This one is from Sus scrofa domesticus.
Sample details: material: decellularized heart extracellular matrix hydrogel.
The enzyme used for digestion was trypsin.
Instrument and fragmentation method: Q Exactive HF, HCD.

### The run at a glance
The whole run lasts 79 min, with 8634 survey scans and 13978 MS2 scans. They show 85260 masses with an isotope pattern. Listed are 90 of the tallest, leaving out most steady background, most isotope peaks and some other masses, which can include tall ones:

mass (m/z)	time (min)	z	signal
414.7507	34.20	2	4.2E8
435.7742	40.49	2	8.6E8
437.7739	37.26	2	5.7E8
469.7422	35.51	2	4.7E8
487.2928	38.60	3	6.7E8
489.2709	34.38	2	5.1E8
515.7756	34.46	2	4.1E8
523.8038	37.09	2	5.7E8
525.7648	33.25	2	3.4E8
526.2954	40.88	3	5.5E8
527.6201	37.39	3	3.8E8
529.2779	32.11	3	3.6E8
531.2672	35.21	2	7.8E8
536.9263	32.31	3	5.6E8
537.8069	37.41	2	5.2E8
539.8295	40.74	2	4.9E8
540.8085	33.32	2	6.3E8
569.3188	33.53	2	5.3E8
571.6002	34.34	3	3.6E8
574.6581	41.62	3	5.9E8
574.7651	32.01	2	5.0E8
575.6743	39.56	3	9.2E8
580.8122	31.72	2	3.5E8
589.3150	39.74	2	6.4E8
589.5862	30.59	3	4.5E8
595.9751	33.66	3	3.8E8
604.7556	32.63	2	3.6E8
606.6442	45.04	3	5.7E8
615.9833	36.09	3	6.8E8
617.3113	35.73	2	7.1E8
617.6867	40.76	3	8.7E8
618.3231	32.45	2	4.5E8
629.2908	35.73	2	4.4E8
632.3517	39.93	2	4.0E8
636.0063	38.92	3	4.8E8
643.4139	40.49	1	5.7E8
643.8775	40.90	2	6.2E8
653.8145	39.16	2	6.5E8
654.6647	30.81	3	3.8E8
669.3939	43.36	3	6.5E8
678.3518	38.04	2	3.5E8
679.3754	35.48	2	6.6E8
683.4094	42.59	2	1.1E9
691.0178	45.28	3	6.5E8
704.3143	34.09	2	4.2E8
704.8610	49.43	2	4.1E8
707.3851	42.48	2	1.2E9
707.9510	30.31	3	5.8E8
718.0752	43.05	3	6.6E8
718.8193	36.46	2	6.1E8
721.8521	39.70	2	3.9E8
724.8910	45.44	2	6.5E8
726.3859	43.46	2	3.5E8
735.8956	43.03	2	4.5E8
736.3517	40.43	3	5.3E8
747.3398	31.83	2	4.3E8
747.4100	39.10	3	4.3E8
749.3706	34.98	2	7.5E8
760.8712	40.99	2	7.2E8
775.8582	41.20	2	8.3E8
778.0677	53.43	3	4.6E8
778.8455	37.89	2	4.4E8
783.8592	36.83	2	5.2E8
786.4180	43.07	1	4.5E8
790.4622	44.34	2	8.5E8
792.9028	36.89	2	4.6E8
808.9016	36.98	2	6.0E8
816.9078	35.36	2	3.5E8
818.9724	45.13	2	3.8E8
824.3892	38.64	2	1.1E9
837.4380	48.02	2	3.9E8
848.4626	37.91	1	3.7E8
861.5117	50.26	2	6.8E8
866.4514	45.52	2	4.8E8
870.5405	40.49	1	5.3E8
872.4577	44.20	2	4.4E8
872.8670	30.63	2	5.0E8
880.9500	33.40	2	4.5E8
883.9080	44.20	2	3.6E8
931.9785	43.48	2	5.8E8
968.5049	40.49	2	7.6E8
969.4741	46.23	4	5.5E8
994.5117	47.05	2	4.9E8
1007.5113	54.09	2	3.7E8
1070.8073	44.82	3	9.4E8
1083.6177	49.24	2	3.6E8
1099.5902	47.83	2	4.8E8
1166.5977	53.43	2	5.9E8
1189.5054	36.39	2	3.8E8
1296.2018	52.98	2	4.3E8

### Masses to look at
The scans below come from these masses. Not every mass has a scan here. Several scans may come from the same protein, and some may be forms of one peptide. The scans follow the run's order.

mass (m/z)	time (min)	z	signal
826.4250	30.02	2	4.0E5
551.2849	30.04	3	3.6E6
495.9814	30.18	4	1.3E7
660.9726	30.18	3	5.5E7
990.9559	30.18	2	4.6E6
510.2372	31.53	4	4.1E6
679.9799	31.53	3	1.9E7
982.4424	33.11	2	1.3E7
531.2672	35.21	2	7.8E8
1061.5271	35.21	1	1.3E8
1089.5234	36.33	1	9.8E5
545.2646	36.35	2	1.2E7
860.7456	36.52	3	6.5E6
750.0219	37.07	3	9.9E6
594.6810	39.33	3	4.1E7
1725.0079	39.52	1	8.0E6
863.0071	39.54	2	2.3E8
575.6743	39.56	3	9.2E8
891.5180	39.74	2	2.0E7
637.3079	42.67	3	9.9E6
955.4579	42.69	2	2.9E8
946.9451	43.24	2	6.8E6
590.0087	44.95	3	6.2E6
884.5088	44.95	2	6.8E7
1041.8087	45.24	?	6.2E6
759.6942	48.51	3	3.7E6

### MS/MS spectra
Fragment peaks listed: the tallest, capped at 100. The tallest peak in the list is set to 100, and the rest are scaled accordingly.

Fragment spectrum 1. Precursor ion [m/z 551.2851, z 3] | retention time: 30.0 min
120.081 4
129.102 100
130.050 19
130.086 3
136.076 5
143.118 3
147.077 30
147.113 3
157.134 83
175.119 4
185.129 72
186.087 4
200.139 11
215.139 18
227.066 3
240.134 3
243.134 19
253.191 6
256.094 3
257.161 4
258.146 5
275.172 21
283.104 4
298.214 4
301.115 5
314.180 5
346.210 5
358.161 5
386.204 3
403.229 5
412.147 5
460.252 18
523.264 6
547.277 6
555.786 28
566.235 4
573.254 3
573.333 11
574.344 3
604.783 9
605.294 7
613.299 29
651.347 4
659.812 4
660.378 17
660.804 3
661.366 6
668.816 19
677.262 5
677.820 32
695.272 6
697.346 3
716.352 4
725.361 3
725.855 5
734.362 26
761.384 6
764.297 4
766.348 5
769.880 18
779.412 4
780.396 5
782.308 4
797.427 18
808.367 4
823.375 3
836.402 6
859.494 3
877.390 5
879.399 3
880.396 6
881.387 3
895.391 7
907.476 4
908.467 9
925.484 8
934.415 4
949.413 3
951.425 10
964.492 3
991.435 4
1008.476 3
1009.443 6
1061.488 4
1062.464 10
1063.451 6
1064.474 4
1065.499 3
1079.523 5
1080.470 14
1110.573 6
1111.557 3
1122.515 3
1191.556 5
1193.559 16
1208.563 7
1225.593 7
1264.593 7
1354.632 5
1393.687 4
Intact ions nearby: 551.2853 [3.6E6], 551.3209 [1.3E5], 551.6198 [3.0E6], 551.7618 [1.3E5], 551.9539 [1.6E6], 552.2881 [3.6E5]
Fragment matches: y1-NH3 at 130.05, y1 at 147.08, a2 at 157.13, b2 at 185.13, GQ internal at 186.09, AK internal at 200.14, IE-CO internal at 215.14, IE internal at 243.13, y2-H2O at 257.16, y2-NH3 at 258.15, y2 at 275.17, b3 at 298.21, DGQ internal at 301.12, GGAK internal at 314.18, y3 at 346.21, IED internal at 358.16, y4-NH3 at 386.20, y4 at 403.23, y5 at 460.25, y11-NH3^2+ at 547.28, y11^2+ at 555.79, y6 at 573.33, y12-NH3^2+ at 604.78, y12^2+ at 613.30, y13-H2O^2+ at 668.82, y13^2+ at 677.82, y14-H2O^2+ at 725.36, y14-NH3^2+ at 725.86, y14^2+ at 734.36, y15^2+ at 769.88, y8-H2O at 779.41, y8-NH3 at 780.40, y8 at 797.43, y9-H2O at 907.48, y9-NH3 at 908.47, y9 at 925.48, b10 at 1079.52, y11 at 1110.57, y12-NH3 at 1208.56, y12 at 1225.59, y13 at 1354.63
Putative peptide: IAIEDGQQHSLGGAKQ
Assignment confidence: high, 99%
Protein: Fibrinogen gamma chain (FGG, A0A8D1JIK3)

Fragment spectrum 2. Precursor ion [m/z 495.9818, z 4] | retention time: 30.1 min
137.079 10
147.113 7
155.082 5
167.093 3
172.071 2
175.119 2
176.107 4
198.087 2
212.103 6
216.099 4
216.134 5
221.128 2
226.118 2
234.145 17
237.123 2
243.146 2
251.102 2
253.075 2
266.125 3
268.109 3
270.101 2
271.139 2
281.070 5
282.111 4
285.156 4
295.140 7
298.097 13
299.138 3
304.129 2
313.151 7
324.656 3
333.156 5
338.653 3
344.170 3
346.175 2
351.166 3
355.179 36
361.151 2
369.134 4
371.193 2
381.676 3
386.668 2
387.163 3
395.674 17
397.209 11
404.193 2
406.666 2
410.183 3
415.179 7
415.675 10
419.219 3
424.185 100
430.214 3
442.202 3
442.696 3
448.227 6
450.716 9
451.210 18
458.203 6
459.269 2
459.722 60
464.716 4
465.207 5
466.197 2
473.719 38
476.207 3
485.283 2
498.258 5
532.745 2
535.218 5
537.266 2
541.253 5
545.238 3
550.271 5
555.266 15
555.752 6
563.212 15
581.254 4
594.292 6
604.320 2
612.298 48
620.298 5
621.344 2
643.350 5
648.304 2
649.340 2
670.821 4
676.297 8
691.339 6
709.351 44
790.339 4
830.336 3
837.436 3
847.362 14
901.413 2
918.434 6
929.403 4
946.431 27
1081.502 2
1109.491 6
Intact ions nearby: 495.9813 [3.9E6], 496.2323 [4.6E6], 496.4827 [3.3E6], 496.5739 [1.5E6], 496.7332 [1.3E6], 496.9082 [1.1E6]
Fragment matches: y1 at 147.11, PG internal at 155.08, NG internal at 172.07, GGT-H2O internal at 198.09, PGG internal at 212.10, GGT internal at 216.10, y2-H2O at 216.13, y2 at 234.15, YS internal at 251.10, HAG internal at 266.13, a2 at 270.10, NGV internal at 271.14, b5^2+ at 282.11, LNG internal at 285.16, b2 at 298.10, PGGT internal at 313.15, b6^2+ at 338.65, y7-H2O^2+ at 346.18, y7^2+ at 355.18, b3 at 369.13, b7-H2O^2+ at 386.67, b7-NH3^2+ at 387.16, b7^2+ at 395.67, y3 at 397.21, b8-H2O^2+ at 415.18, b8-NH3^2+ at 415.68, b8^2+ at 424.19, b9-H2O^2+ at 464.72, b9-NH3^2+ at 465.21, b9^2+ at 473.72, y4 at 498.26, a5 at 535.22, y5-H2O at 537.27, b5 at 563.21, y6-H2O at 594.29, y6 at 612.30, a6 at 648.30, b6 at 676.30, y7-H2O at 691.34, y7 at 709.35, b7 at 790.34, b8-NH3 at 830.34, b8 at 847.36, a9 at 918.43, b9-NH3 at 929.40, b9 at 946.43, a10 at 1081.50, b10 at 1109.49
Putative peptide: C[Carbamidomethyl]HAGHLNGVYYPGGTYSK
Assignment confidence: high, 99%
Protein: Fibrinogen gamma chain (FGG, A0A8D1JIK3)

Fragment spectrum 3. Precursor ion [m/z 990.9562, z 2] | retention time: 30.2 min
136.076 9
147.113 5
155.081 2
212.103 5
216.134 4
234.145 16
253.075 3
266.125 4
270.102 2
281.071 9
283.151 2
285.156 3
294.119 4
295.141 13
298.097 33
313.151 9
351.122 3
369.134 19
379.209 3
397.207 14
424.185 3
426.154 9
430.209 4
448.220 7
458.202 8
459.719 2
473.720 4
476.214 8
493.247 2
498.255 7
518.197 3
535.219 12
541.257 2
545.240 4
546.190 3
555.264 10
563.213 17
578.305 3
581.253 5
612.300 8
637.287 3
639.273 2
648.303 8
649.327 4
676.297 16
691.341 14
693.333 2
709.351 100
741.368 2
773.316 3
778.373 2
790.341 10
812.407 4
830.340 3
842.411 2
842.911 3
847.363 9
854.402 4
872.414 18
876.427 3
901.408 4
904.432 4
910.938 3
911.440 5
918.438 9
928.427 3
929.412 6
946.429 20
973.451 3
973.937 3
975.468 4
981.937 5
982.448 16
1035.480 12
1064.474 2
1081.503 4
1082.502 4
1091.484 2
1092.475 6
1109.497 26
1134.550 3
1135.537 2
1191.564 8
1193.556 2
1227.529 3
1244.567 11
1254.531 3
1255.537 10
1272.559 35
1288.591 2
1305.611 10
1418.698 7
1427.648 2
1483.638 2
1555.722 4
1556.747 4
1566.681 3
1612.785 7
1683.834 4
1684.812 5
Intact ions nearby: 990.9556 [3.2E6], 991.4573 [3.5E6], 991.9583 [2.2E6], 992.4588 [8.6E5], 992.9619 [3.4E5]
Same neutral mass as scan 2, at another charge and at about the same time. The peaks in common include scan 2's b9^2+, b10, y1, y2, y3, y4, y6 and y7.
Fragment matches: imm(Y) at 136.08, y1 at 147.11, PG internal at 155.08, PGG internal at 212.10, y2-H2O at 216.13, y2 at 234.15, HAG internal at 266.13, a2 at 270.10, LNG internal at 285.16, b2 at 298.10, PGGT internal at 313.15, b3-H2O at 351.12, b3 at 369.13, AGHL internal at 379.21, y3 at 397.21, YYP internal at 424.19, b4 at 426.15, b9^2+ at 473.72, PGGTY internal at 476.21, y4 at 498.26, a5 at 535.22, b5 at 563.21, y6 at 612.30, a6 at 648.30, b6 at 676.30, y7-H2O at 691.34, y7 at 709.35, b7-NH3 at 773.32, y14^2+ at 778.37, b7 at 790.34, b8-NH3 at 830.34, y16^2+ at 842.41, y16^2+ iso1 at 842.91, b8 at 847.36, y8-H2O at 854.40, y8 at 872.41, y17^2+ at 910.94, y17^2+ iso1 at 911.44, a9 at 918.44, b9-H2O at 928.43, b9-NH3 at 929.41, b9 at 946.43, p-NH3^2+ at 982.45, y9 at 1035.48, a10 at 1081.50, a10 iso1 at 1082.50, b10-H2O at 1091.48, b10-NH3 at 1092.48, b10 at 1109.50, y10 at 1134.55, y11 at 1191.56, a11 at 1244.57, b11-NH3 at 1255.54, b11 at 1272.56, y12-NH3 at 1288.59, y12 at 1305.61, y13 at 1418.70, b15-H2O at 1566.68, y15 at 1612.79
Putative peptide: C[Carbamidomethyl]HAGHLNGVYYPGGTYSK
Assignment confidence: high, 99%
Protein: Fibrinogen gamma chain (FGG, A0A8D1JIK3)

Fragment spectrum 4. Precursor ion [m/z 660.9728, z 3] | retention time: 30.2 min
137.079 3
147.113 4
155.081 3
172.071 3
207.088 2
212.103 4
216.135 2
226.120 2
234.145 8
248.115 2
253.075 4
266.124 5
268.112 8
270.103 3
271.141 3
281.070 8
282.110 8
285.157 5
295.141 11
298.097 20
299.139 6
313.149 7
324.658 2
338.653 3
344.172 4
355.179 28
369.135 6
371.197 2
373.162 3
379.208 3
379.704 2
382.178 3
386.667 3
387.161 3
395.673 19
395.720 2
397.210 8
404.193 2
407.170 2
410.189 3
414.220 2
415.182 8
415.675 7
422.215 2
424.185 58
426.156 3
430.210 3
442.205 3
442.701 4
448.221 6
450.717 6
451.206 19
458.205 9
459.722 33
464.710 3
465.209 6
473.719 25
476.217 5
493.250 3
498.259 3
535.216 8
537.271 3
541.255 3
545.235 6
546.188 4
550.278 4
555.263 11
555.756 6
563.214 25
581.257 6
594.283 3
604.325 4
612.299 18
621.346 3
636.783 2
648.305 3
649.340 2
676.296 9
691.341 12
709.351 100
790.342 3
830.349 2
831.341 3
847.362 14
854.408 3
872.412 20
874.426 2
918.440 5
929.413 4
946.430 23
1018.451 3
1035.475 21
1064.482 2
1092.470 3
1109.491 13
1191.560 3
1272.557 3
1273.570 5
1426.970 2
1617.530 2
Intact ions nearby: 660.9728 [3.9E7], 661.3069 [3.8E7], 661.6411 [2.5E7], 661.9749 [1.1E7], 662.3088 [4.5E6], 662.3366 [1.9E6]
The same neutral mass as scan 3, at another charge and at about the same time. The peaks in common include scan 3's y2, y3, y4, y6, y7, y8, y9 and y11.
Fragment matches: y1 at 147.11, PG internal at 155.08, NG internal at 172.07, PGG internal at 212.10, y2-H2O at 216.14, y2 at 234.15, HAG internal at 266.12, a2 at 270.10, NGV internal at 271.14, b5^2+ at 282.11, LNG internal at 285.16, b2 at 298.10, PGGT internal at 313.15, b6^2+ at 338.65, y7^2+ at 355.18, b3 at 369.14, AGHL internal at 379.21, b7-H2O^2+ at 386.67, b7-NH3^2+ at 387.16, b7^2+ at 395.67, y3 at 397.21, b8-H2O^2+ at 415.18, b8-NH3^2+ at 415.68, GHLN internal at 422.22, b8^2+ at 424.19, b4 at 426.16, b9-H2O^2+ at 464.71, b9-NH3^2+ at 465.21, b9^2+ at 473.72, PGGTY internal at 476.22, y4 at 498.26, a5 at 535.22, y5-H2O at 537.27, b5 at 563.21, y6-H2O at 594.28, y6 at 612.30, b11^2+ at 636.78, a6 at 648.31, b6 at 676.30, y7-H2O at 691.34, y7 at 709.35, b7 at 790.34, b8 at 847.36, y8-H2O at 854.41, y8 at 872.41, a9 at 918.44, b9 at 946.43, y9-NH3 at 1018.45, y9 at 1035.48, b10-NH3 at 1092.47, b10 at 1109.49, y11 at 1191.56, b11 at 1272.56, b11 iso1 at 1273.57
Putative peptide: C[Carbamidomethyl]HAGHLNGVYYPGGTYSK
Assignment confidence: high, 99%
Protein: Fibrinogen gamma chain (FGG, A0A8D1JIK3)

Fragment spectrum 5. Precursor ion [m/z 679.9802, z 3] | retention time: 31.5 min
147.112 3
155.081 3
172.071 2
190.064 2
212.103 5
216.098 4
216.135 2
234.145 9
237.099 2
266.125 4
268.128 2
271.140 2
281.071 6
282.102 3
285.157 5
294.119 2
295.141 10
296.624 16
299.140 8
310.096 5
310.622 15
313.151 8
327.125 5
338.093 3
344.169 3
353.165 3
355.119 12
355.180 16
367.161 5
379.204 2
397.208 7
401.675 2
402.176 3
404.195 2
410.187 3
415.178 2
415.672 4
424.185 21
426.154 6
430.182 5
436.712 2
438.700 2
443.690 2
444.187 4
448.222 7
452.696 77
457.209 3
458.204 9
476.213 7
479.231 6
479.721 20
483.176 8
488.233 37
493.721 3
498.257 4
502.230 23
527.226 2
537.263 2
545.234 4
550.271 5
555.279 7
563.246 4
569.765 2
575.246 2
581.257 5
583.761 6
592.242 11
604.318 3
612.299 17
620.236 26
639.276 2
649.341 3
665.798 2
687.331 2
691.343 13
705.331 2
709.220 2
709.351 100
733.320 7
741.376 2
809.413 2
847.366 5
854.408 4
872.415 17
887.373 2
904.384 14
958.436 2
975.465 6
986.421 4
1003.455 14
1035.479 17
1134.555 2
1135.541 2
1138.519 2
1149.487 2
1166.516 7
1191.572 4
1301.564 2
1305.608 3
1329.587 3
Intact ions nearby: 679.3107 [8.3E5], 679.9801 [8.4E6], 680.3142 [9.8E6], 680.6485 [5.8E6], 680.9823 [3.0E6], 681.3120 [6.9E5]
Compared with scan 2, this peptide measures about 57.02 Da heavier. The peaks in common include that scan's y1, y2, y3, y4, y6, y7 and y7^2+. Shifted by that mass, divided by the ion's charge: that scan's b2 to 355.12, b3 to 426.15, b5 to 620.24, b5^2+ to 310.62, b6 to 733.32.
Fragment matches: y1 at 147.11, PG internal at 155.08, NG internal at 172.07, a1 at 190.06, PGG internal at 212.10, GGT internal at 216.10, y2-H2O at 216.14, y2 at 234.15, HAG internal at 266.13, NGV internal at 271.14, LNG internal at 285.16, b5^2+ at 310.62, PGGT internal at 313.15, a2 at 327.13, b2 at 355.12, y7^2+ at 355.18, b6^2+ at 367.16, y3 at 397.21, b7-H2O^2+ at 415.18, b7-NH3^2+ at 415.67, b7^2+ at 424.19, b3 at 426.15, y8^2+ at 436.71, b8-H2O^2+ at 443.69, b8-NH3^2+ at 444.19, b8^2+ at 452.70, PGGTY internal at 476.21, b4 at 483.18, b9-NH3^2+ at 493.72, y4 at 498.26, b9^2+ at 502.23, y5-H2O at 537.26, y5 at 555.28, PGGTYS internal at 563.25, b10-NH3^2+ at 575.25, b10^2+ at 583.76, a5 at 592.24, y6 at 612.30, b5 at 620.24, y7-H2O at 691.34, y7 at 709.35, b6 at 733.32, b7 at 847.37, y8-H2O at 854.41, y8 at 872.42, b8 at 904.38, b9-NH3 at 986.42, b9 at 1003.46, y9 at 1035.48, y10 at 1134.56, a10 at 1138.52, b10-NH3 at 1149.49, b10 at 1166.52, y11 at 1191.57, y12 at 1305.61, b11 at 1329.59
Putative peptide: [Carbamidomethyl]-C[Carbamidomethyl]HAGHLNGVYYPGGTYSK
Assignment confidence: low, 60%
Also possible: C[Carbamidomethyl]H[Carbamidomethyl]AGHLNGVYYPGGTYSK - very low, 15%; other - very low, 25%
Too few site-determining ions to place the modification firmly.
Protein: Fibrinogen gamma chain (FGG, A0A8D1JIK3), if the peptide is right

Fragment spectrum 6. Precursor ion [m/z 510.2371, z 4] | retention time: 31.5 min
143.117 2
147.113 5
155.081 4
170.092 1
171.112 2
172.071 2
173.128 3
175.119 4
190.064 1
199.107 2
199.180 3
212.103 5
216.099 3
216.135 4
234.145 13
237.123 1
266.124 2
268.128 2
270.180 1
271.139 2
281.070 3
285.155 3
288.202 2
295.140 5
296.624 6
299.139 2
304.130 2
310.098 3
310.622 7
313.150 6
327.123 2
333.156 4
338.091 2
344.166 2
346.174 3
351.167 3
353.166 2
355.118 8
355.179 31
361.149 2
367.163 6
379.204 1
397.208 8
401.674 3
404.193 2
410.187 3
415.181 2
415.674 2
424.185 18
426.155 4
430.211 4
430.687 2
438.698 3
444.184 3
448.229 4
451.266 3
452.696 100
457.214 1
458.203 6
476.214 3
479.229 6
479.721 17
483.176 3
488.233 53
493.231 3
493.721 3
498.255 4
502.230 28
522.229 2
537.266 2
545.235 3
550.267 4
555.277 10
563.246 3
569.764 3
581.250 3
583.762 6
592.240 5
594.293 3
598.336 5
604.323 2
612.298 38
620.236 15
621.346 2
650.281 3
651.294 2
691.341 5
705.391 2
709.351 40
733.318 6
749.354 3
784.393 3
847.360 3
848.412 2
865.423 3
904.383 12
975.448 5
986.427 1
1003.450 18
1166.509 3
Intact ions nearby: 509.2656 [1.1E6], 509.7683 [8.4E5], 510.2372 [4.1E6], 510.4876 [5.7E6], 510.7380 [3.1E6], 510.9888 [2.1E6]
Relative to scan 2, this peptide measures about 57.02 Da heavier. The peaks in common include that scan's y1, y2, y3, y4, y6, y7 and y7^2+. Moved by the same mass, divided by the ion's charge: scan 2's b2 to 355.12, b3 to 426.16, b5 to 620.24, b5^2+ to 310.62, b6 to 733.32.
Fragment matches: y1 at 147.11, PG internal at 155.08, NG internal at 172.07, a1 at 190.06, y3^2+ at 199.11, PGG internal at 212.10, GGT internal at 216.10, y2-H2O at 216.14, y2 at 234.15, HAG internal at 266.12, NGV internal at 271.14, LNG internal at 285.16, b5^2+ at 310.62, PGGT internal at 313.15, a2 at 327.12, y7-H2O^2+ at 346.17, b2 at 355.12, y7^2+ at 355.18, b6^2+ at 367.16, y3 at 397.21, b7-H2O^2+ at 415.18, b7-NH3^2+ at 415.67, b7^2+ at 424.19, b3 at 426.16, b8-NH3^2+ at 444.18, b8^2+ at 452.70, b12^3+ at 476.21, b4 at 483.18, b9-NH3^2+ at 493.72, y4 at 498.26, b9^2+ at 502.23, y5-H2O at 537.27, y5 at 555.28, PGGTYS internal at 563.25, b10^2+ at 583.76, a5 at 592.24, y6-H2O at 594.29, y6 at 612.30, b5 at 620.24, y7-H2O at 691.34, y7 at 709.35, b6 at 733.32, b7 at 847.36, b8 at 904.38, b9-NH3 at 986.43, b9 at 1003.45, b10 at 1166.51
Putative peptide: [Carbamidomethyl]-C[Carbamidomethyl]HAGHLNGVYYPGGTYSK
Assignment confidence: low, 60%
Also possible: C[Carbamidomethyl]H[Carbamidomethyl]AGHLNGVYYPGGTYSK - very low, 15%; other - very low, 25%
Too few site-determining ions to place the modification firmly.
Protein: Fibrinogen gamma chain (FGG, A0A8D1JIK3), if the peptide is right

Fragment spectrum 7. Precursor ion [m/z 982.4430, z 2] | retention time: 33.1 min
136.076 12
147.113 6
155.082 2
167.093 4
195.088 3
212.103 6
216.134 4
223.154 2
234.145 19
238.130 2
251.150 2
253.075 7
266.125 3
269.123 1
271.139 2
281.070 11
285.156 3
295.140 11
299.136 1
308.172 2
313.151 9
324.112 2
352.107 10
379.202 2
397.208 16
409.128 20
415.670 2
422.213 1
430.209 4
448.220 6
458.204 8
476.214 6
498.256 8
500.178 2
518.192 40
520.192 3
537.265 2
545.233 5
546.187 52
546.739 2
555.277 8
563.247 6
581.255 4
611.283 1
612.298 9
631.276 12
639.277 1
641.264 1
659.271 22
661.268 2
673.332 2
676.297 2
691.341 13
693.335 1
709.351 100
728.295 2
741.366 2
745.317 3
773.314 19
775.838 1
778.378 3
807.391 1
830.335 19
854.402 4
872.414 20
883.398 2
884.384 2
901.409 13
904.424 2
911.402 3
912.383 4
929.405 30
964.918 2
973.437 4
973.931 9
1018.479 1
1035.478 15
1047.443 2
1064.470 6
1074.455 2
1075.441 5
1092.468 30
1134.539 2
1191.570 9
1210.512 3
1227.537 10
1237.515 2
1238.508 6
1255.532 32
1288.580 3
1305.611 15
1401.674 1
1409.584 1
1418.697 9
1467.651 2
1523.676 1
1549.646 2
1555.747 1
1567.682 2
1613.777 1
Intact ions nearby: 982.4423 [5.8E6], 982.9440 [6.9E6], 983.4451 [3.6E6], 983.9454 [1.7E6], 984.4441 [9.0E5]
Against scan 4, this peptide measures about 17.03 Da lighter. Shared peaks include that scan's y2, y3, y4, y6, y7, y8, y9 and y11. Moved by the same mass: that scan's b2 to 281.07, b3 to 352.11, b4 to 409.13, b5 to 546.19, b6 to 659.27.
Fragment matches: imm(Y) at 136.08, y1 at 147.11, PG internal at 155.08, GH-CO internal at 167.09, GH internal at 195.09, PGG internal at 212.10, y2-H2O at 216.13, HL-CO internal at 223.15, y2 at 234.15, HL internal at 251.15, a2 at 253.08, HAG internal at 266.13, NGV internal at 271.14, b2 at 281.07, LNG internal at 285.16, GHL internal at 308.17, PGGT internal at 313.15, a3 at 324.11, b3 at 352.11, y3-H2O at 379.20, y3 at 397.21, b4 at 409.13, GHLN internal at 422.21, PGGTY internal at 476.21, y4 at 498.26, a5 at 518.19, y5-H2O at 537.27, b5 at 546.19, b10^2+ at 546.74, y5 at 555.28, PGGTYS internal at 563.25, y6 at 612.30, a6 at 631.28, b6-H2O at 641.26, b6 at 659.27, y7-H2O at 691.34, y7 at 709.35, a7 at 745.32, b7 at 773.31, y14^2+ at 778.38, b8 at 830.34, y8-H2O at 854.40, y8 at 872.41, a9 at 901.41, b9-H2O at 911.40, b9-NH3 at 912.38, b9 at 929.41, p-H2O^2+ at 973.44, p-NH3^2+ at 973.93, y9 at 1035.48, a10 at 1064.47, b10-H2O at 1074.46, b10-NH3 at 1075.44, b10 at 1092.47, y10 at 1134.54, y11 at 1191.57, a11 at 1227.54, b11-H2O at 1237.52, b11-NH3 at 1238.51, b11 at 1255.53, y12-NH3 at 1288.58, y12 at 1305.61, y13-NH3 at 1401.67, y13 at 1418.70, y14 at 1555.75, b15 at 1567.68
Putative peptide: C[Pyro-carbamidomethyl]HAGHLNGVYYPGGTYSK
Assignment confidence: medium, 75%
Also possible: other - very low, 25%
Protein: Fibrinogen gamma chain (FGG, A0A8D1JIK3), if the peptide is right

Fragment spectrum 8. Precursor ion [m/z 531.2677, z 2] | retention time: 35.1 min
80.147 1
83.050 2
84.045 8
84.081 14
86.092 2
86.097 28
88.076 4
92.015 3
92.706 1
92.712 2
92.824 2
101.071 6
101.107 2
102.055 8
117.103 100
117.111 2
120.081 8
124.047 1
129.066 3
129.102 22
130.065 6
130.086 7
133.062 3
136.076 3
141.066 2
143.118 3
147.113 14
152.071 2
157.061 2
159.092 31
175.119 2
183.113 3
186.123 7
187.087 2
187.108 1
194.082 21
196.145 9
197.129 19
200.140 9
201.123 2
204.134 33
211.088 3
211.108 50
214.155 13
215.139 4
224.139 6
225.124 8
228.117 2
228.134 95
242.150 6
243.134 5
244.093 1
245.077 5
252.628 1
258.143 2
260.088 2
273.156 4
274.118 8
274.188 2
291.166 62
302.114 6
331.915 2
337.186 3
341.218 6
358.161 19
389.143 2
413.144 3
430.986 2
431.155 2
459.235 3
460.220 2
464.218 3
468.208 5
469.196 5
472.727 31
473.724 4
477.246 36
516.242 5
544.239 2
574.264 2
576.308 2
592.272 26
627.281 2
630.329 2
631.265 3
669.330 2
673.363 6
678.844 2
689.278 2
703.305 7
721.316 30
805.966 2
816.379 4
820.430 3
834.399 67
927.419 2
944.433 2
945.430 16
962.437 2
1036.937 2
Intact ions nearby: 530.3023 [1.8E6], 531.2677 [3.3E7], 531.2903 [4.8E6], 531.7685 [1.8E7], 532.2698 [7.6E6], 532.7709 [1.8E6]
Fragment matches: imm(E-H2O) at 84.05, imm(K-NH3) at 84.08, imm(L/I) at 86.10, imm(Q) at 101.07, imm(K) at 101.11, imm(E) at 102.06, y1-H2O at 129.10, y1-NH3 at 130.09, y1 at 147.11, imm(W) at 159.09, y2-H2O at 186.12, y2-NH3 at 187.11, a2 at 200.14, y2 at 204.13, b2-NH3 at 211.11, LE-CO internal at 215.14, LE-H2O internal at 225.12, b2 at 228.13, LE internal at 243.13, ED internal at 245.08, y3-H2O at 273.16, WS internal at 274.12, y3 at 291.17, DW internal at 302.11, b3 at 341.22, LED internal at 358.16, DWS internal at 389.14, EDW-H2O internal at 413.14, EDW internal at 431.16, y4-H2O at 459.24, y4-NH3 at 460.22, y8-H2O^2+ at 472.73, y4 at 477.25, LEDW internal at 544.24, y5-H2O at 574.26, y5 at 592.27, y6-H2O at 703.31, y6 at 721.32, y7 at 834.40, y8-NH3 at 945.43
Putative peptide: VQLEDWSGK
Assignment confidence: high, 99%
Protein: Fibrinogen gamma chain (FGG, A0A8D1JIK3)
Apparently also in the isolation window: QLFPSGGSIR [z=2] - y1 at 175.12, b2 at 242.15, y6 at 576.31, b6 at 630.33, y7 at 673.36, y8 at 820.43

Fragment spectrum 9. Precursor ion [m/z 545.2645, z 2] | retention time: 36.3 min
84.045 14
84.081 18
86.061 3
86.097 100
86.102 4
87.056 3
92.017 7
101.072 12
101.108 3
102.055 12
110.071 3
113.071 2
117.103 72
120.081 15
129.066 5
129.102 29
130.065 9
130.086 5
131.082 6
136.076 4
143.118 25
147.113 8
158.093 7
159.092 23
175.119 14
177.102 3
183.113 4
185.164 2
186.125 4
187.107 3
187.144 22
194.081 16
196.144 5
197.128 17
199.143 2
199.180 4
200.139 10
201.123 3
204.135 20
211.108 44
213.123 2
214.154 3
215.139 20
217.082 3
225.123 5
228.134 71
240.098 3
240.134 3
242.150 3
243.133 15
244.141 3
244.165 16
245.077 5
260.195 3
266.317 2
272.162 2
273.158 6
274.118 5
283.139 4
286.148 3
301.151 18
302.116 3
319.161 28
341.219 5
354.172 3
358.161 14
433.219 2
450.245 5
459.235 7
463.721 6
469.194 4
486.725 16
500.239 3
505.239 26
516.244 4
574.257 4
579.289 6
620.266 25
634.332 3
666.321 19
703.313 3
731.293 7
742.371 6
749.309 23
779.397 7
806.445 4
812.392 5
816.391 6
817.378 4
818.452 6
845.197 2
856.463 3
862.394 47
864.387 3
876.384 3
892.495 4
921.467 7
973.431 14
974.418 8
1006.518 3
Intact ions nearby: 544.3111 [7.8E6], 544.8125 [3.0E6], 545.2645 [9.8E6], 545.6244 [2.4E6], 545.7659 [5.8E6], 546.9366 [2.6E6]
Compared with scan 8, this peptide measures about 27.99 Da heavier. The peaks in common include scan 8's b2, b3, y1 and y2. Shifted by that mass: that scan's y3 to 319.16, y4 to 505.24, y5 to 620.27, y6 to 749.31, y7 to 862.39.
Fragment matches: imm(E-H2O) at 84.05, imm(K-NH3) at 84.08, imm(L/I) at 86.10, imm(Q) at 101.07, imm(K) at 101.11, imm(E) at 102.06, y1-H2O at 129.10, y1-NH3 at 130.09, y1 at 147.11, imm(W) at 159.09, y2-H2O at 186.13, y2-NH3 at 187.11, a2 at 200.14, y2 at 204.14, b2-NH3 at 211.11, QL-CO internal at 214.15, LE-CO internal at 215.14, ED-CO internal at 217.08, LE-H2O internal at 225.12, b2 at 228.13, QL internal at 242.15, LE internal at 243.13, ED internal at 245.08, y3-H2O at 301.15, y3 at 319.16, b3 at 341.22, LED internal at 358.16, y8-H2O^2+ at 486.73, y4 at 505.24, y5 at 620.27, y6-H2O at 731.29, y6 at 749.31, y7 at 862.39, y8-NH3 at 973.43
Putative peptide: VQLEDWS[Formyl]GK
Assignment confidence: fairly high, 90%
Protein: Fibrinogen gamma chain (FGG, A0A8D1JIK3)

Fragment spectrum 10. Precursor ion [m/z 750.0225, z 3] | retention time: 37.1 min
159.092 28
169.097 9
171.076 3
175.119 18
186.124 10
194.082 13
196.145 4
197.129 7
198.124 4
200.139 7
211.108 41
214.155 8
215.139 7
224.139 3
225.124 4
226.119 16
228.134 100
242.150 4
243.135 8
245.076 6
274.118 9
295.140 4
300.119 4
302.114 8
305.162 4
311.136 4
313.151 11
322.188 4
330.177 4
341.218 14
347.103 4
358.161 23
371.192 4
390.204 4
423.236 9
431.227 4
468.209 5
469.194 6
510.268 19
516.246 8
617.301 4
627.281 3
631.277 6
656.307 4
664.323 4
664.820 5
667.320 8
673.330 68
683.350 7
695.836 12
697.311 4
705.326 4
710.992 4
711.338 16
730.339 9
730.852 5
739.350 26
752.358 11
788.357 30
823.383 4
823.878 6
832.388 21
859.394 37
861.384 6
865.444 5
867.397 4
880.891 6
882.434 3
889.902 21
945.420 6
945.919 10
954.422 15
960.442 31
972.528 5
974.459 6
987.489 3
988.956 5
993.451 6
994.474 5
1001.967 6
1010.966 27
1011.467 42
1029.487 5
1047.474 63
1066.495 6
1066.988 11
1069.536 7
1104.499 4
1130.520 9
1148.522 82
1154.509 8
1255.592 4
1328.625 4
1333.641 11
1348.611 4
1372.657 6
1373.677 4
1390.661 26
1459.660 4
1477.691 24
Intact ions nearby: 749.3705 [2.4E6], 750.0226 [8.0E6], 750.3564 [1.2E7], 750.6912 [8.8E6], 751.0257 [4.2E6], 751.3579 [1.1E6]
Compared with scan 8, this peptide measures about 1186.52 Da heavier. The peaks in common include that scan's b2 and b3. Moved by the same mass: that scan's y1 to 1333.64 (y11 here), y2 to 1390.66 (y12 here), y3 to 1477.69 (y13 here).
Fragment matches: imm(W) at 159.09, y1 at 175.12, a2 at 200.14, b2-NH3 at 211.11, QL-CO internal at 214.16, LE-CO internal at 215.14, LE-H2O internal at 225.12, b2 at 228.13, QL internal at 242.15, LE internal at 243.14, ED internal at 245.08, WS internal at 274.12, DW internal at 302.11, y2-NH3 at 305.16, y2 at 322.19, SGK[Carbamidomethyl] internal at 330.18, b3 at 341.22, LED internal at 358.16, QLE internal at 371.19, y3 at 423.24, SGK[Carbamidomethyl]T internal at 431.23, y4 at 510.27, y5-NH3 at 656.31, y11^2+ at 667.32, y5 at 673.33, y12^2+ at 695.84, y13-H2O^2+ at 730.34, b13^2+ at 730.85, y13^2+ at 739.35, y6 at 788.36, y14-H2O^2+ at 823.38, y14-NH3^2+ at 823.88, y14^2+ at 832.39, y7 at 859.39, b15-NH3^2+ at 861.38, y15-H2O^2+ at 880.89, y15^2+ at 889.90, y16-H2O^2+ at 945.42, y16-NH3^2+ at 945.92, y16^2+ at 954.42, y8 at 960.44, y17-H2O^2+ at 1001.97, y17^2+ at 1010.97, y17^2+ iso1 at 1011.47, y9 at 1047.47, y10-H2O at 1130.52, y10 at 1148.52, y11 at 1333.64, y12 at 1390.66, y13 at 1477.69
Putative peptide: VQLEDWSGK[Carbamidomethyl]TSTADYSTFR
Assignment confidence: fairly high, 90%
Protein: Fibrinogen gamma chain (FGG, A0A8D1JIK3)

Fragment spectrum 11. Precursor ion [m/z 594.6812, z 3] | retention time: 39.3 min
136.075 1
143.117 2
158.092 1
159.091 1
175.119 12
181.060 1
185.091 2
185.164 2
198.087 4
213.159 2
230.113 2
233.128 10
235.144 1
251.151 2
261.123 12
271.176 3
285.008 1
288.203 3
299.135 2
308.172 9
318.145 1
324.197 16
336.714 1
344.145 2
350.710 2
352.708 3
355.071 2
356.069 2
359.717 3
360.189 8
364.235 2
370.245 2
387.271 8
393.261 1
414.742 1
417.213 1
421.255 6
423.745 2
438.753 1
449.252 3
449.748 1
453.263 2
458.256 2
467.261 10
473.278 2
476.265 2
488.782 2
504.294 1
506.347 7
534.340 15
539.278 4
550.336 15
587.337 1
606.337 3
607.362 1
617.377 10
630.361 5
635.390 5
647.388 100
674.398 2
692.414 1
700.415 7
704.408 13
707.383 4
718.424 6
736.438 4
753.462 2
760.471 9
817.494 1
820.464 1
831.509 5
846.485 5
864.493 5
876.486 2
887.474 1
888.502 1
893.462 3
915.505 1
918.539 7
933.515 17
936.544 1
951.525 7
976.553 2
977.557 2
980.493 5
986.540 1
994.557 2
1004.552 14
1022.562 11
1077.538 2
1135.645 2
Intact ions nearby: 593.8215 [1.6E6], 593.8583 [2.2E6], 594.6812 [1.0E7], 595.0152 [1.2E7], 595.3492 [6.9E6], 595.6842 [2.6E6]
Fragment matches: imm(Y) at 136.08, a1 at 143.12, y1-NH3 at 158.09, y1 at 175.12, VL-CO internal at 185.16, VL internal at 213.16, TQ internal at 230.11, PY-CO internal at 233.13, HL internal at 251.15, PY internal at 261.12, y2-NH3 at 271.18, y2 at 288.20, b2 at 308.17, y5^2+ at 324.20, b6-H2O^2+ at 359.72, PYV internal at 360.19, HLI internal at 364.24, y3-NH3 at 370.25, y3 at 387.27, a3 at 393.26, b3 at 421.26, b7-H2O^2+ at 423.75, b8-H2O^2+ at 467.26, IPYV internal at 473.28, b8^2+ at 476.27, a4 at 506.35, b4 at 534.34, y4 at 550.34, b5-H2O at 617.38, y5-NH3 at 630.36, b5 at 635.39, y5 at 647.39, b6-H2O at 718.42, b6 at 736.44, y6 at 760.47, y7 at 831.51, b7-H2O at 846.49, b7 at 864.49, y8 at 918.54, b8-H2O at 933.52, b8 at 951.53, b9-H2O at 1004.55, b9 at 1022.56, b10 at 1135.65
Putative peptide: [Carbamidomethyl]-IHLITTQSAIPYVLR
Assignment confidence: low, 55%
Also possible: IH[Carbamidomethyl]LITTQSAIPYVLR - very low, 20%; other - very low, 25%
Too few site-determining ions to place the modification firmly.
Protein: Fibrinogen gamma chain (FGG, A0A8D1JIK3), if the peptide is right

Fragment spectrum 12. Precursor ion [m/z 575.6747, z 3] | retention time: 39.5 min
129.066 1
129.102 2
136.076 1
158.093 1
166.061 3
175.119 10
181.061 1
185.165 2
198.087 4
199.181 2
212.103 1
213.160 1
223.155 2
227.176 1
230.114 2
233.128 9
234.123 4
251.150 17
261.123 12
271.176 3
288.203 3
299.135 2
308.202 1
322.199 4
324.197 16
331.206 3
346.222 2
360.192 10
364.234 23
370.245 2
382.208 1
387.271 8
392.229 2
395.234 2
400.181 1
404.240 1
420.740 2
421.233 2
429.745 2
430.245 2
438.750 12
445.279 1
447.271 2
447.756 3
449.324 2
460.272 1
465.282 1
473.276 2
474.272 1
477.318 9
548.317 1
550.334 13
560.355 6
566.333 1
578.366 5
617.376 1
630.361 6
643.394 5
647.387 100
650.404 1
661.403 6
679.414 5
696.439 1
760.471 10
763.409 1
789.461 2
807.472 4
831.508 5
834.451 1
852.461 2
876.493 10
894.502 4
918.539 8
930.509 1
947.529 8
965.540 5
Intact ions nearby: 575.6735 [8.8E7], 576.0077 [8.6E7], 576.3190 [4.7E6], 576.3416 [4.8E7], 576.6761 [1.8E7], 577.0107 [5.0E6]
Fragment matches: imm(Y) at 136.08, y1-NH3 at 158.09, y1 at 175.12, VL-CO internal at 185.17, LI-CO internal at 199.18, TQ-H2O internal at 212.10, VL internal at 213.16, a2 at 223.16, LI internal at 227.18, TQ internal at 230.11, PY-CO internal at 233.13, b2 at 251.15, PY internal at 261.12, y2-NH3 at 271.18, y2 at 288.20, y5^2+ at 324.20, b6-H2O^2+ at 331.21, b3-H2O at 346.22, PYV internal at 360.19, b3 at 364.23, y3-NH3 at 370.25, y3 at 387.27, b7-H2O^2+ at 395.23, b7^2+ at 404.24, b8-H2O^2+ at 438.75, b8^2+ at 447.76, a4 at 449.32, HLIT internal at 465.28, IPYV internal at 473.28, b9-H2O^2+ at 474.27, b4 at 477.32, y4 at 550.33, b5-H2O at 560.36, b5 at 578.37, y5-NH3 at 630.36, y5 at 647.39, b6-H2O at 661.40, b6 at 679.41, y6 at 760.47, b7-H2O at 789.46, b7 at 807.47, y7 at 831.51, b8-H2O at 876.49, b8 at 894.50, y8 at 918.54, b9-H2O at 947.53, b9 at 965.54
Putative peptide: IHLITTQSAIPYVLR
Assignment confidence: high, 99%
Protein: Fibrinogen gamma chain (FGG, A0A8D1JIK3)

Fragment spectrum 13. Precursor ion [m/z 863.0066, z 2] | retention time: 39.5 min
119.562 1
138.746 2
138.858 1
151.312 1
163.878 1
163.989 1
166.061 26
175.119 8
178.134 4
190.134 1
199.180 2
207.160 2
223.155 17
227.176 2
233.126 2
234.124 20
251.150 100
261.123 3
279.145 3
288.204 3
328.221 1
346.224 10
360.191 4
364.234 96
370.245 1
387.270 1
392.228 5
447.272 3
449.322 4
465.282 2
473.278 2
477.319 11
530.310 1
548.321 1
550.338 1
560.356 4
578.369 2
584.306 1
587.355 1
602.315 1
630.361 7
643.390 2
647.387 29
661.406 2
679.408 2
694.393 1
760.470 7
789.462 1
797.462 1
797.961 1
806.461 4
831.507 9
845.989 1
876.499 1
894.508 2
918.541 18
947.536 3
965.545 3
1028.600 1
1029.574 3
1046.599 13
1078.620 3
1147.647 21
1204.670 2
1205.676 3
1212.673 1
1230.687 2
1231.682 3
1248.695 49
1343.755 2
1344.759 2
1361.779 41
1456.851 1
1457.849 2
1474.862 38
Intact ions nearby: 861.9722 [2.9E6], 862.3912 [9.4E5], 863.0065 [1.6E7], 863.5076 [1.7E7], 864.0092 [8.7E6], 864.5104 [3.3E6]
The same neutral mass as scan 12, in a different charge state and at about the same time. Shared peaks include that scan's y1, y2, y3, y4, y5, y6, y7 and y8.
Fragment matches: y1 at 175.12, LI-CO internal at 199.18, a2 at 223.16, LI internal at 227.18, PY-CO internal at 233.13, b2 at 251.15, PY internal at 261.12, y2 at 288.20, LIT internal at 328.22, b3-H2O at 346.22, PYV internal at 360.19, b3 at 364.23, y3-NH3 at 370.25, y3 at 387.27, a4 at 449.32, HLIT internal at 465.28, IPYV internal at 473.28, b4 at 477.32, y4 at 550.34, b5-H2O at 560.36, b5 at 578.37, y5-NH3 at 630.36, y5 at 647.39, b6-H2O at 661.41, b6 at 679.41, y6 at 760.47, b7-H2O at 789.46, y14-H2O^2+ at 797.46, y14-H2O^2+ iso1 at 797.96, y14^2+ at 806.46, y7 at 831.51, b8-H2O at 876.50, b8 at 894.51, y8 at 918.54, b9-H2O at 947.54, b9 at 965.55, y9-NH3 at 1029.57, y9 at 1046.60, b10 at 1078.62, y10 at 1147.65, y11-H2O at 1230.69, y11-H2O iso1 at 1231.68, y11 at 1248.70, y12-NH3 at 1344.76, y12 at 1361.78, y13-H2O at 1456.85, y13-NH3 at 1457.85, y13 at 1474.86
Putative peptide: IHLITTQSAIPYVLR
Assignment confidence: high, 99%
Protein: Fibrinogen gamma chain (FGG, A0A8D1JIK3)

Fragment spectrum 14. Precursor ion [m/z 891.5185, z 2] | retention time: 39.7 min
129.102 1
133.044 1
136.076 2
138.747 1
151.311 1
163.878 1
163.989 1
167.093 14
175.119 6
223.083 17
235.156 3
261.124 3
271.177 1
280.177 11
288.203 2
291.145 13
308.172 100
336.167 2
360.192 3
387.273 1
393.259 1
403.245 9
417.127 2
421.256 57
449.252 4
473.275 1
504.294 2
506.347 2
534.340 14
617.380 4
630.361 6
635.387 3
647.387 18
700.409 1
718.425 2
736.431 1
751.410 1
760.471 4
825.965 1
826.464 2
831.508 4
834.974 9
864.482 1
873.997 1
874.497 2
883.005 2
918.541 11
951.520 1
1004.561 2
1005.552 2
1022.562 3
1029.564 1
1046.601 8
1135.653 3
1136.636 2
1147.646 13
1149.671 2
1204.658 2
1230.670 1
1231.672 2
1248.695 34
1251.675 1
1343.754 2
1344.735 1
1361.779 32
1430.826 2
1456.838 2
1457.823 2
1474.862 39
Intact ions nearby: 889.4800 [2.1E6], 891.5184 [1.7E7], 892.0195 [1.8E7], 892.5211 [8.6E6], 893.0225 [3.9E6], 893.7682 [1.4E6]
Against scan 12, the neutral mass is about 57.02 Da heavier. The peaks in common include that scan's y1, y2, y3, y5, y6, y7 and y8. Moved by the same mass: that scan's b2 to 308.17, b3 to 421.26, b4 to 534.34, b5 to 635.39, b6 to 736.43.
Fragment matches: imm(Y) at 136.08, y1 at 175.12, PY internal at 261.12, y2-NH3 at 271.18, a2 at 280.18, y2 at 288.20, b2 at 308.17, PYV internal at 360.19, y3 at 387.27, a3 at 393.26, b3-H2O at 403.25, b3 at 421.26, IPYV internal at 473.28, a4 at 506.35, b4 at 534.34, b5-H2O at 617.38, y5-NH3 at 630.36, b5 at 635.39, y5 at 647.39, b6-H2O at 718.43, b6 at 736.43, y6 at 760.47, y14-H2O^2+ at 825.97, y14-NH3^2+ at 826.46, y7 at 831.51, y14^2+ at 834.97, p-NH3^2+ at 883.01, y8 at 918.54, b8 at 951.52, b9-H2O at 1004.56, b9 at 1022.56, y9-NH3 at 1029.56, y9 at 1046.60, b10 at 1135.65, y10 at 1147.65, y11-NH3 at 1231.67, y11 at 1248.70, y12 at 1361.78, y13-NH3 at 1457.82, y13 at 1474.86
Putative peptide: IH[Carbamidomethyl]LITTQSAIPYVLR
Assignment confidence: medium, 70%
Also possible: other - very low, 30%
Protein: Fibrinogen gamma chain (FGG, A0A8D1JIK3), if the peptide is right

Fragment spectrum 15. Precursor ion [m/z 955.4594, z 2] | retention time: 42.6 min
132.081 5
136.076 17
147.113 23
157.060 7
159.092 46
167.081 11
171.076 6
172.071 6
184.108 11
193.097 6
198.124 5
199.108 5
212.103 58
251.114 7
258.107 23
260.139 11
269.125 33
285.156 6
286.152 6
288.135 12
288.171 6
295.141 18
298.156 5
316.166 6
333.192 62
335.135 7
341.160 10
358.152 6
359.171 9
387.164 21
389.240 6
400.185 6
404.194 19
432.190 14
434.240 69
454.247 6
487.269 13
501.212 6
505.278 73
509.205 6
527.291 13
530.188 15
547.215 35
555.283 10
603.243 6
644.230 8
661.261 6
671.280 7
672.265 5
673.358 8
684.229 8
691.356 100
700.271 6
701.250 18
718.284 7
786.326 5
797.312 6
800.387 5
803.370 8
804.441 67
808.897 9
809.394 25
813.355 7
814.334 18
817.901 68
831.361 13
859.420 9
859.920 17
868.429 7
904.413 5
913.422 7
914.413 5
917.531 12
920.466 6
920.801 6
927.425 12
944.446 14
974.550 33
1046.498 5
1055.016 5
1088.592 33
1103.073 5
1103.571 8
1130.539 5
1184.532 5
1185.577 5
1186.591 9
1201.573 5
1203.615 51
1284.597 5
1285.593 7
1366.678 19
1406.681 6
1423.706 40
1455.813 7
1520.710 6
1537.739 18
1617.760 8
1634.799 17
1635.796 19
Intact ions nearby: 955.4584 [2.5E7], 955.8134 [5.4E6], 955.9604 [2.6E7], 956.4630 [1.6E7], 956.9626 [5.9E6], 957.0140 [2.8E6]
Fragment matches: imm(Y) at 136.08, y1 at 147.11, b2-H2O at 157.06, imm(W) at 159.09, NG internal at 172.07, PN-CO internal at 184.11, TP internal at 199.11, PN internal at 212.10, b3-H2O at 258.11, TW-CO internal at 260.14, PNG internal at 269.13, NGI internal at 285.16, TW internal at 288.14, y2-NH3 at 316.17, y2 at 333.19, NGY internal at 335.14, WAT-H2O internal at 341.16, WAT internal at 359.17, STPN internal at 400.19, PNGY internal at 432.19, y3 at 434.24, y4-H2O at 487.27, y4 at 505.28, PNGYD internal at 547.22, PNGYDN internal at 661.26, y5 at 691.36, y6 at 804.44, y14-H2O^2+ at 808.90, y14-NH3^2+ at 809.39, y14^2+ at 817.90, y15-H2O^2+ at 859.42, y15-NH3^2+ at 859.92, y15^2+ at 868.43, y7 at 917.53, y8 at 974.55, y9 at 1088.59, y10-NH3 at 1186.59, y10 at 1203.62, y11 at 1366.68, y12-NH3 at 1406.68, y12 at 1423.71, y13-NH3 at 1520.71, y13 at 1537.74, y14-NH3 at 1617.76, y14 at 1634.80, y14 iso1 at 1635.80
Putative peptide: SSTPNGYDNGIIWATWK
Assignment confidence: high, 99%
Protein: Fibrinogen gamma chain (FGG, A0A8D1JIK3)

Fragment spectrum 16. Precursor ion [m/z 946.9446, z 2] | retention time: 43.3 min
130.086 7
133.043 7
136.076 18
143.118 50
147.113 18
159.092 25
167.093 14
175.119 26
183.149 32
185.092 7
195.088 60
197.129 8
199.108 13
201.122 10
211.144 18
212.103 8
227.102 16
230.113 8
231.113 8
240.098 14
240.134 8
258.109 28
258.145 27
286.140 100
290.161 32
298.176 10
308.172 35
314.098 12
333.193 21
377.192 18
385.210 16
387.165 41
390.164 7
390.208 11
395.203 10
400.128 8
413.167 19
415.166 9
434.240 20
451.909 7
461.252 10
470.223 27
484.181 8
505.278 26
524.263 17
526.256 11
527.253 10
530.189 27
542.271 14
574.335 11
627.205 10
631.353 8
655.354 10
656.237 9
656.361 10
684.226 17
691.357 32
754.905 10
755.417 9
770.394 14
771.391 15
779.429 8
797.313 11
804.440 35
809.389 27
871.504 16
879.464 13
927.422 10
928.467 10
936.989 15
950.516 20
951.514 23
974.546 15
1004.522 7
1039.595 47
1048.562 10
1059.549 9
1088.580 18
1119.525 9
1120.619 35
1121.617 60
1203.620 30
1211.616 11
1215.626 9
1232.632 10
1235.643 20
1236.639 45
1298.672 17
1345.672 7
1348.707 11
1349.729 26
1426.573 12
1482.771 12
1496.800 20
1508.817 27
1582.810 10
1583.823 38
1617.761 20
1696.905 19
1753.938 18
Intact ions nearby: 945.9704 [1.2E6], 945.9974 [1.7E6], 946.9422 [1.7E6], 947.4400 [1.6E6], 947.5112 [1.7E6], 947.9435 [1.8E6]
Relative to scan 15, this peptide measures about 17.03 Da lighter. Shared peaks include that scan's y2, y3, y4, y5, y6, y8, y9 and y10. Moved by the same mass, divided by the ion's charge: that scan's y14 to 1617.76, y14^2+ to 809.39.
Fragment matches: y1-NH3 at 130.09, imm(Y) at 136.08, y1 at 147.11, imm(W) at 159.09, b3-H2O at 258.11, y2 at 333.19, y3 at 434.24, y4 at 505.28, y5 at 691.36, y6 at 804.44, y14^2+ at 809.39, y8 at 974.55, y9 at 1088.58, y10 at 1203.62, y14 at 1617.76
Putative peptide: SSTPN[Ammonia-loss]GYDNGIIWATWK
Assignment confidence: medium, 70%
Also possible: other - very low, 30%
Protein: Fibrinogen gamma chain (FGG, A0A8D1JIK3), if the peptide is right

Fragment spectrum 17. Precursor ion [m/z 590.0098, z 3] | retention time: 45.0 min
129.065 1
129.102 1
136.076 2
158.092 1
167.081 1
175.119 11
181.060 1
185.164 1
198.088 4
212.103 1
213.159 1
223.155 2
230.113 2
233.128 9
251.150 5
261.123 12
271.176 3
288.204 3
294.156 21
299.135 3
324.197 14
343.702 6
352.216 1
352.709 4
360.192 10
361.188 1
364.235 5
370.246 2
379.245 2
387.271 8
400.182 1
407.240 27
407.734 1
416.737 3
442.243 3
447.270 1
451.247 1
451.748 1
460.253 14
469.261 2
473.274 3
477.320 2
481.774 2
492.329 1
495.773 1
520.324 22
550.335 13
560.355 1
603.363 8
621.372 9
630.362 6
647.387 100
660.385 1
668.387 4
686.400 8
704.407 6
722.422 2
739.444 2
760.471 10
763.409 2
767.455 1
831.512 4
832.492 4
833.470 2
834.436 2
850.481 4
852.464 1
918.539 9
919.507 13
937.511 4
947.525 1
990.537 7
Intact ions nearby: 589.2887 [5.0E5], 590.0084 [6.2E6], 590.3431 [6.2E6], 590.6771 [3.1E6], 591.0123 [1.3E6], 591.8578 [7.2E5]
Compared with scan 12, the neutral mass is about 43.01 Da heavier. Recurring here: that scan's y2, y3, y4, y5, y5^2+, y6, y7 and y8. Shifted by that mass: that scan's b2 to 294.16, b3 to 407.24, b4 to 520.32, b5 to 621.37, b6 to 722.42.
Fragment matches: a1 at 129.10, imm(Y) at 136.08, y1-NH3 at 158.09, y1 at 175.12, VL-CO internal at 185.16, TQ-H2O internal at 212.10, VL internal at 213.16, HL-CO internal at 223.16, TQ internal at 230.11, PY-CO internal at 233.13, HL internal at 251.15, PY internal at 261.12, y2-NH3 at 271.18, y2 at 288.20, b2 at 294.16, y5^2+ at 324.20, b6-H2O^2+ at 352.71, PYV internal at 360.19, HLI internal at 364.24, y3-NH3 at 370.25, a3 at 379.25, y3 at 387.27, b3 at 407.24, b7-H2O^2+ at 416.74, b8-H2O^2+ at 460.25, b8^2+ at 469.26, IPYV internal at 473.27, a4 at 492.33, b9-H2O^2+ at 495.77, b4 at 520.32, y4 at 550.34, b5-H2O at 603.36, b5 at 621.37, y5-NH3 at 630.36, y5 at 647.39, b6-H2O at 704.41, b6 at 722.42, y6 at 760.47, y7 at 831.51, b7 at 850.48, y8 at 918.54, b8-H2O at 919.51, b8 at 937.51, b9-H2O at 990.54
Putative peptide: [Carbamyl]-IHLITTQSAIPYVLR
Assignment confidence: fairly high, 85%
Also possible: other - very low, 15%
Protein: Fibrinogen gamma chain (FGG, A0A8D1JIK3)

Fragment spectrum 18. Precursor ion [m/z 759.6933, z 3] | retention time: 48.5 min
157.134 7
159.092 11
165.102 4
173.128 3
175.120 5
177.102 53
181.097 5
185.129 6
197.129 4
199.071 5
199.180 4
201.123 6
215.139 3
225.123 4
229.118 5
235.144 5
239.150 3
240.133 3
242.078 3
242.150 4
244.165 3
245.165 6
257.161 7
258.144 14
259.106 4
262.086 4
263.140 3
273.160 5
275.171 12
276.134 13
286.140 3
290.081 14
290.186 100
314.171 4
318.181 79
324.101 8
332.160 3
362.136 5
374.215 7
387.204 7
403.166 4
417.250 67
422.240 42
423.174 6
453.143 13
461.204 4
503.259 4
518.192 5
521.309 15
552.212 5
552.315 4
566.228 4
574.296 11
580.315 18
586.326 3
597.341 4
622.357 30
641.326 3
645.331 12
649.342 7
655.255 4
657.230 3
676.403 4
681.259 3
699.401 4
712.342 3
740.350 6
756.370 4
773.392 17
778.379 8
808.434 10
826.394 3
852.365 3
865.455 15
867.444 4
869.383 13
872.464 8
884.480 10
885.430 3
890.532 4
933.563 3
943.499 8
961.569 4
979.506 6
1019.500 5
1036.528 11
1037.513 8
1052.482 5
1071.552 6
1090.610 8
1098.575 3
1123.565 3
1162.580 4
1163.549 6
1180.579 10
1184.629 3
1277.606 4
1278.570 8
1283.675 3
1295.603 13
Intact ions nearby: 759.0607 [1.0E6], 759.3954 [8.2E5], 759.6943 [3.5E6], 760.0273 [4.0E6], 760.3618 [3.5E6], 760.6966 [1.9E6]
Fragment matches: imm(W) at 159.09, TV-CO internal at 173.13, a1 at 177.10, TV internal at 201.12, ID internal at 229.12, VY-CO internal at 235.14, y2-H2O at 257.16, y2-NH3 at 258.14, SGN internal at 259.11, C[Carbamidomethyl]E-CO internal at 262.09, VY internal at 263.14, y2 at 275.17, FQ internal at 276.13, IDG internal at 286.14, C[Carbamidomethyl]E internal at 290.08, a2 at 290.19, b2 at 318.18, YC[Carbamidomethyl] internal at 324.10, WTV internal at 387.20, C[Carbamidomethyl]EI internal at 403.17, b3 at 417.25, y3 at 422.24, VYC[Carbamidomethyl] internal at 423.17, YC[Carbamidomethyl]E internal at 453.14, C[Carbamidomethyl]EID internal at 518.19, y4 at 521.31, VYC[Carbamidomethyl]E internal at 552.21, a4 at 552.32, YC[Carbamidomethyl]EI internal at 566.23, b4 at 580.32, y5 at 622.36, b5 at 740.35, y6 at 808.43, y7 at 865.46, b6 at 869.38, y8 at 979.51, y9-NH3 at 1019.50, y9 at 1036.53, y10 at 1123.57, y11-H2O at 1162.58, y11-NH3 at 1163.55, y11 at 1180.58, y12-H2O at 1277.61, y12-NH3 at 1278.57, y12 at 1295.60
Putative peptide: [Carbamidomethyl]-FLVYC[Carbamidomethyl]EIDGSGNGWTVFQK
Assignment confidence: medium, 75%
Also possible: other - very low, 25%
Protein: Fibrinogen gamma chain (FGG, A0A8D1JIK3), if the peptide is right

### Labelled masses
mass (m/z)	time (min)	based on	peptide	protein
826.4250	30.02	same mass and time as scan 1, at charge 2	IAIEDGQQHSLGGAKQ	FGG
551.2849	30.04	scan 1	IAIEDGQQHSLGGAKQ	FGG
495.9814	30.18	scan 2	C[Carbamidomethyl]HAGHLNGVYYPGGTYSK	FGG
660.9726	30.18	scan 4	C[Carbamidomethyl]HAGHLNGVYYPGGTYSK	FGG
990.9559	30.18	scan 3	C[Carbamidomethyl]HAGHLNGVYYPGGTYSK	FGG
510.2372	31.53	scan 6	[Carbamidomethyl]-C[Carbamidomethyl]HAGHLNGVYYPGGTYSK (uncertain)	FGG, if the peptide is right
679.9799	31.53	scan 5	[Carbamidomethyl]-C[Carbamidomethyl]HAGHLNGVYYPGGTYSK (uncertain)	FGG, if the peptide is right
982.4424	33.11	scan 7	C[Pyro-carbamidomethyl]HAGHLNGVYYPGGTYSK (uncertain)	FGG, if the peptide is right
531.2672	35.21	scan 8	VQLEDWSGK	FGG
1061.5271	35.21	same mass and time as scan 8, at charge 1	VQLEDWSGK	FGG
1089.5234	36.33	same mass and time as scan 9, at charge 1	VQLEDWS[Formyl]GK	FGG
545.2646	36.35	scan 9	VQLEDWS[Formyl]GK	FGG
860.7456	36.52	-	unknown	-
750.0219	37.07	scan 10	VQLEDWSGK[Carbamidomethyl]TSTADYSTFR	FGG
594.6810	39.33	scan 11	[Carbamidomethyl]-IHLITTQSAIPYVLR (uncertain)	FGG, if the peptide is right
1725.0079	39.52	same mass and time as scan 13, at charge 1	IHLITTQSAIPYVLR	FGG
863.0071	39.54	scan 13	IHLITTQSAIPYVLR	FGG
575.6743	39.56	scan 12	IHLITTQSAIPYVLR	FGG
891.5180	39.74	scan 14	IH[Carbamidomethyl]LITTQSAIPYVLR (uncertain)	FGG, if the peptide is right
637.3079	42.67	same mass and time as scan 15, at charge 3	SSTPNGYDNGIIWATWK	FGG
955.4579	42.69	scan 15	SSTPNGYDNGIIWATWK	FGG
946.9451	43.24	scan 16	SSTPN[Ammonia-loss]GYDNGIIWATWK (uncertain)	FGG, if the peptide is right
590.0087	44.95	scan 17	[Carbamyl]-IHLITTQSAIPYVLR	FGG
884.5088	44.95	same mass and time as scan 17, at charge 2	[Carbamyl]-IHLITTQSAIPYVLR	FGG
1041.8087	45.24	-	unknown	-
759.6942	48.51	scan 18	[Carbamidomethyl]-FLVYC[Carbamidomethyl]EIDGSGNGWTVFQK (uncertain)	FGG, if the peptide is right

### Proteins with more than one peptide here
- Scans 1, 2, 3, 4, 8, 9, 10, 12, 13, 15 and 17: 6 peptides of Fibrinogen gamma chain (FGG, A0A8D1JIK3). These scans cover residues 260-293, 366-400 and 419-434 of its 454 residues. Scans 5, 6, 7, 11, 14, 16 and 18 may belong here too.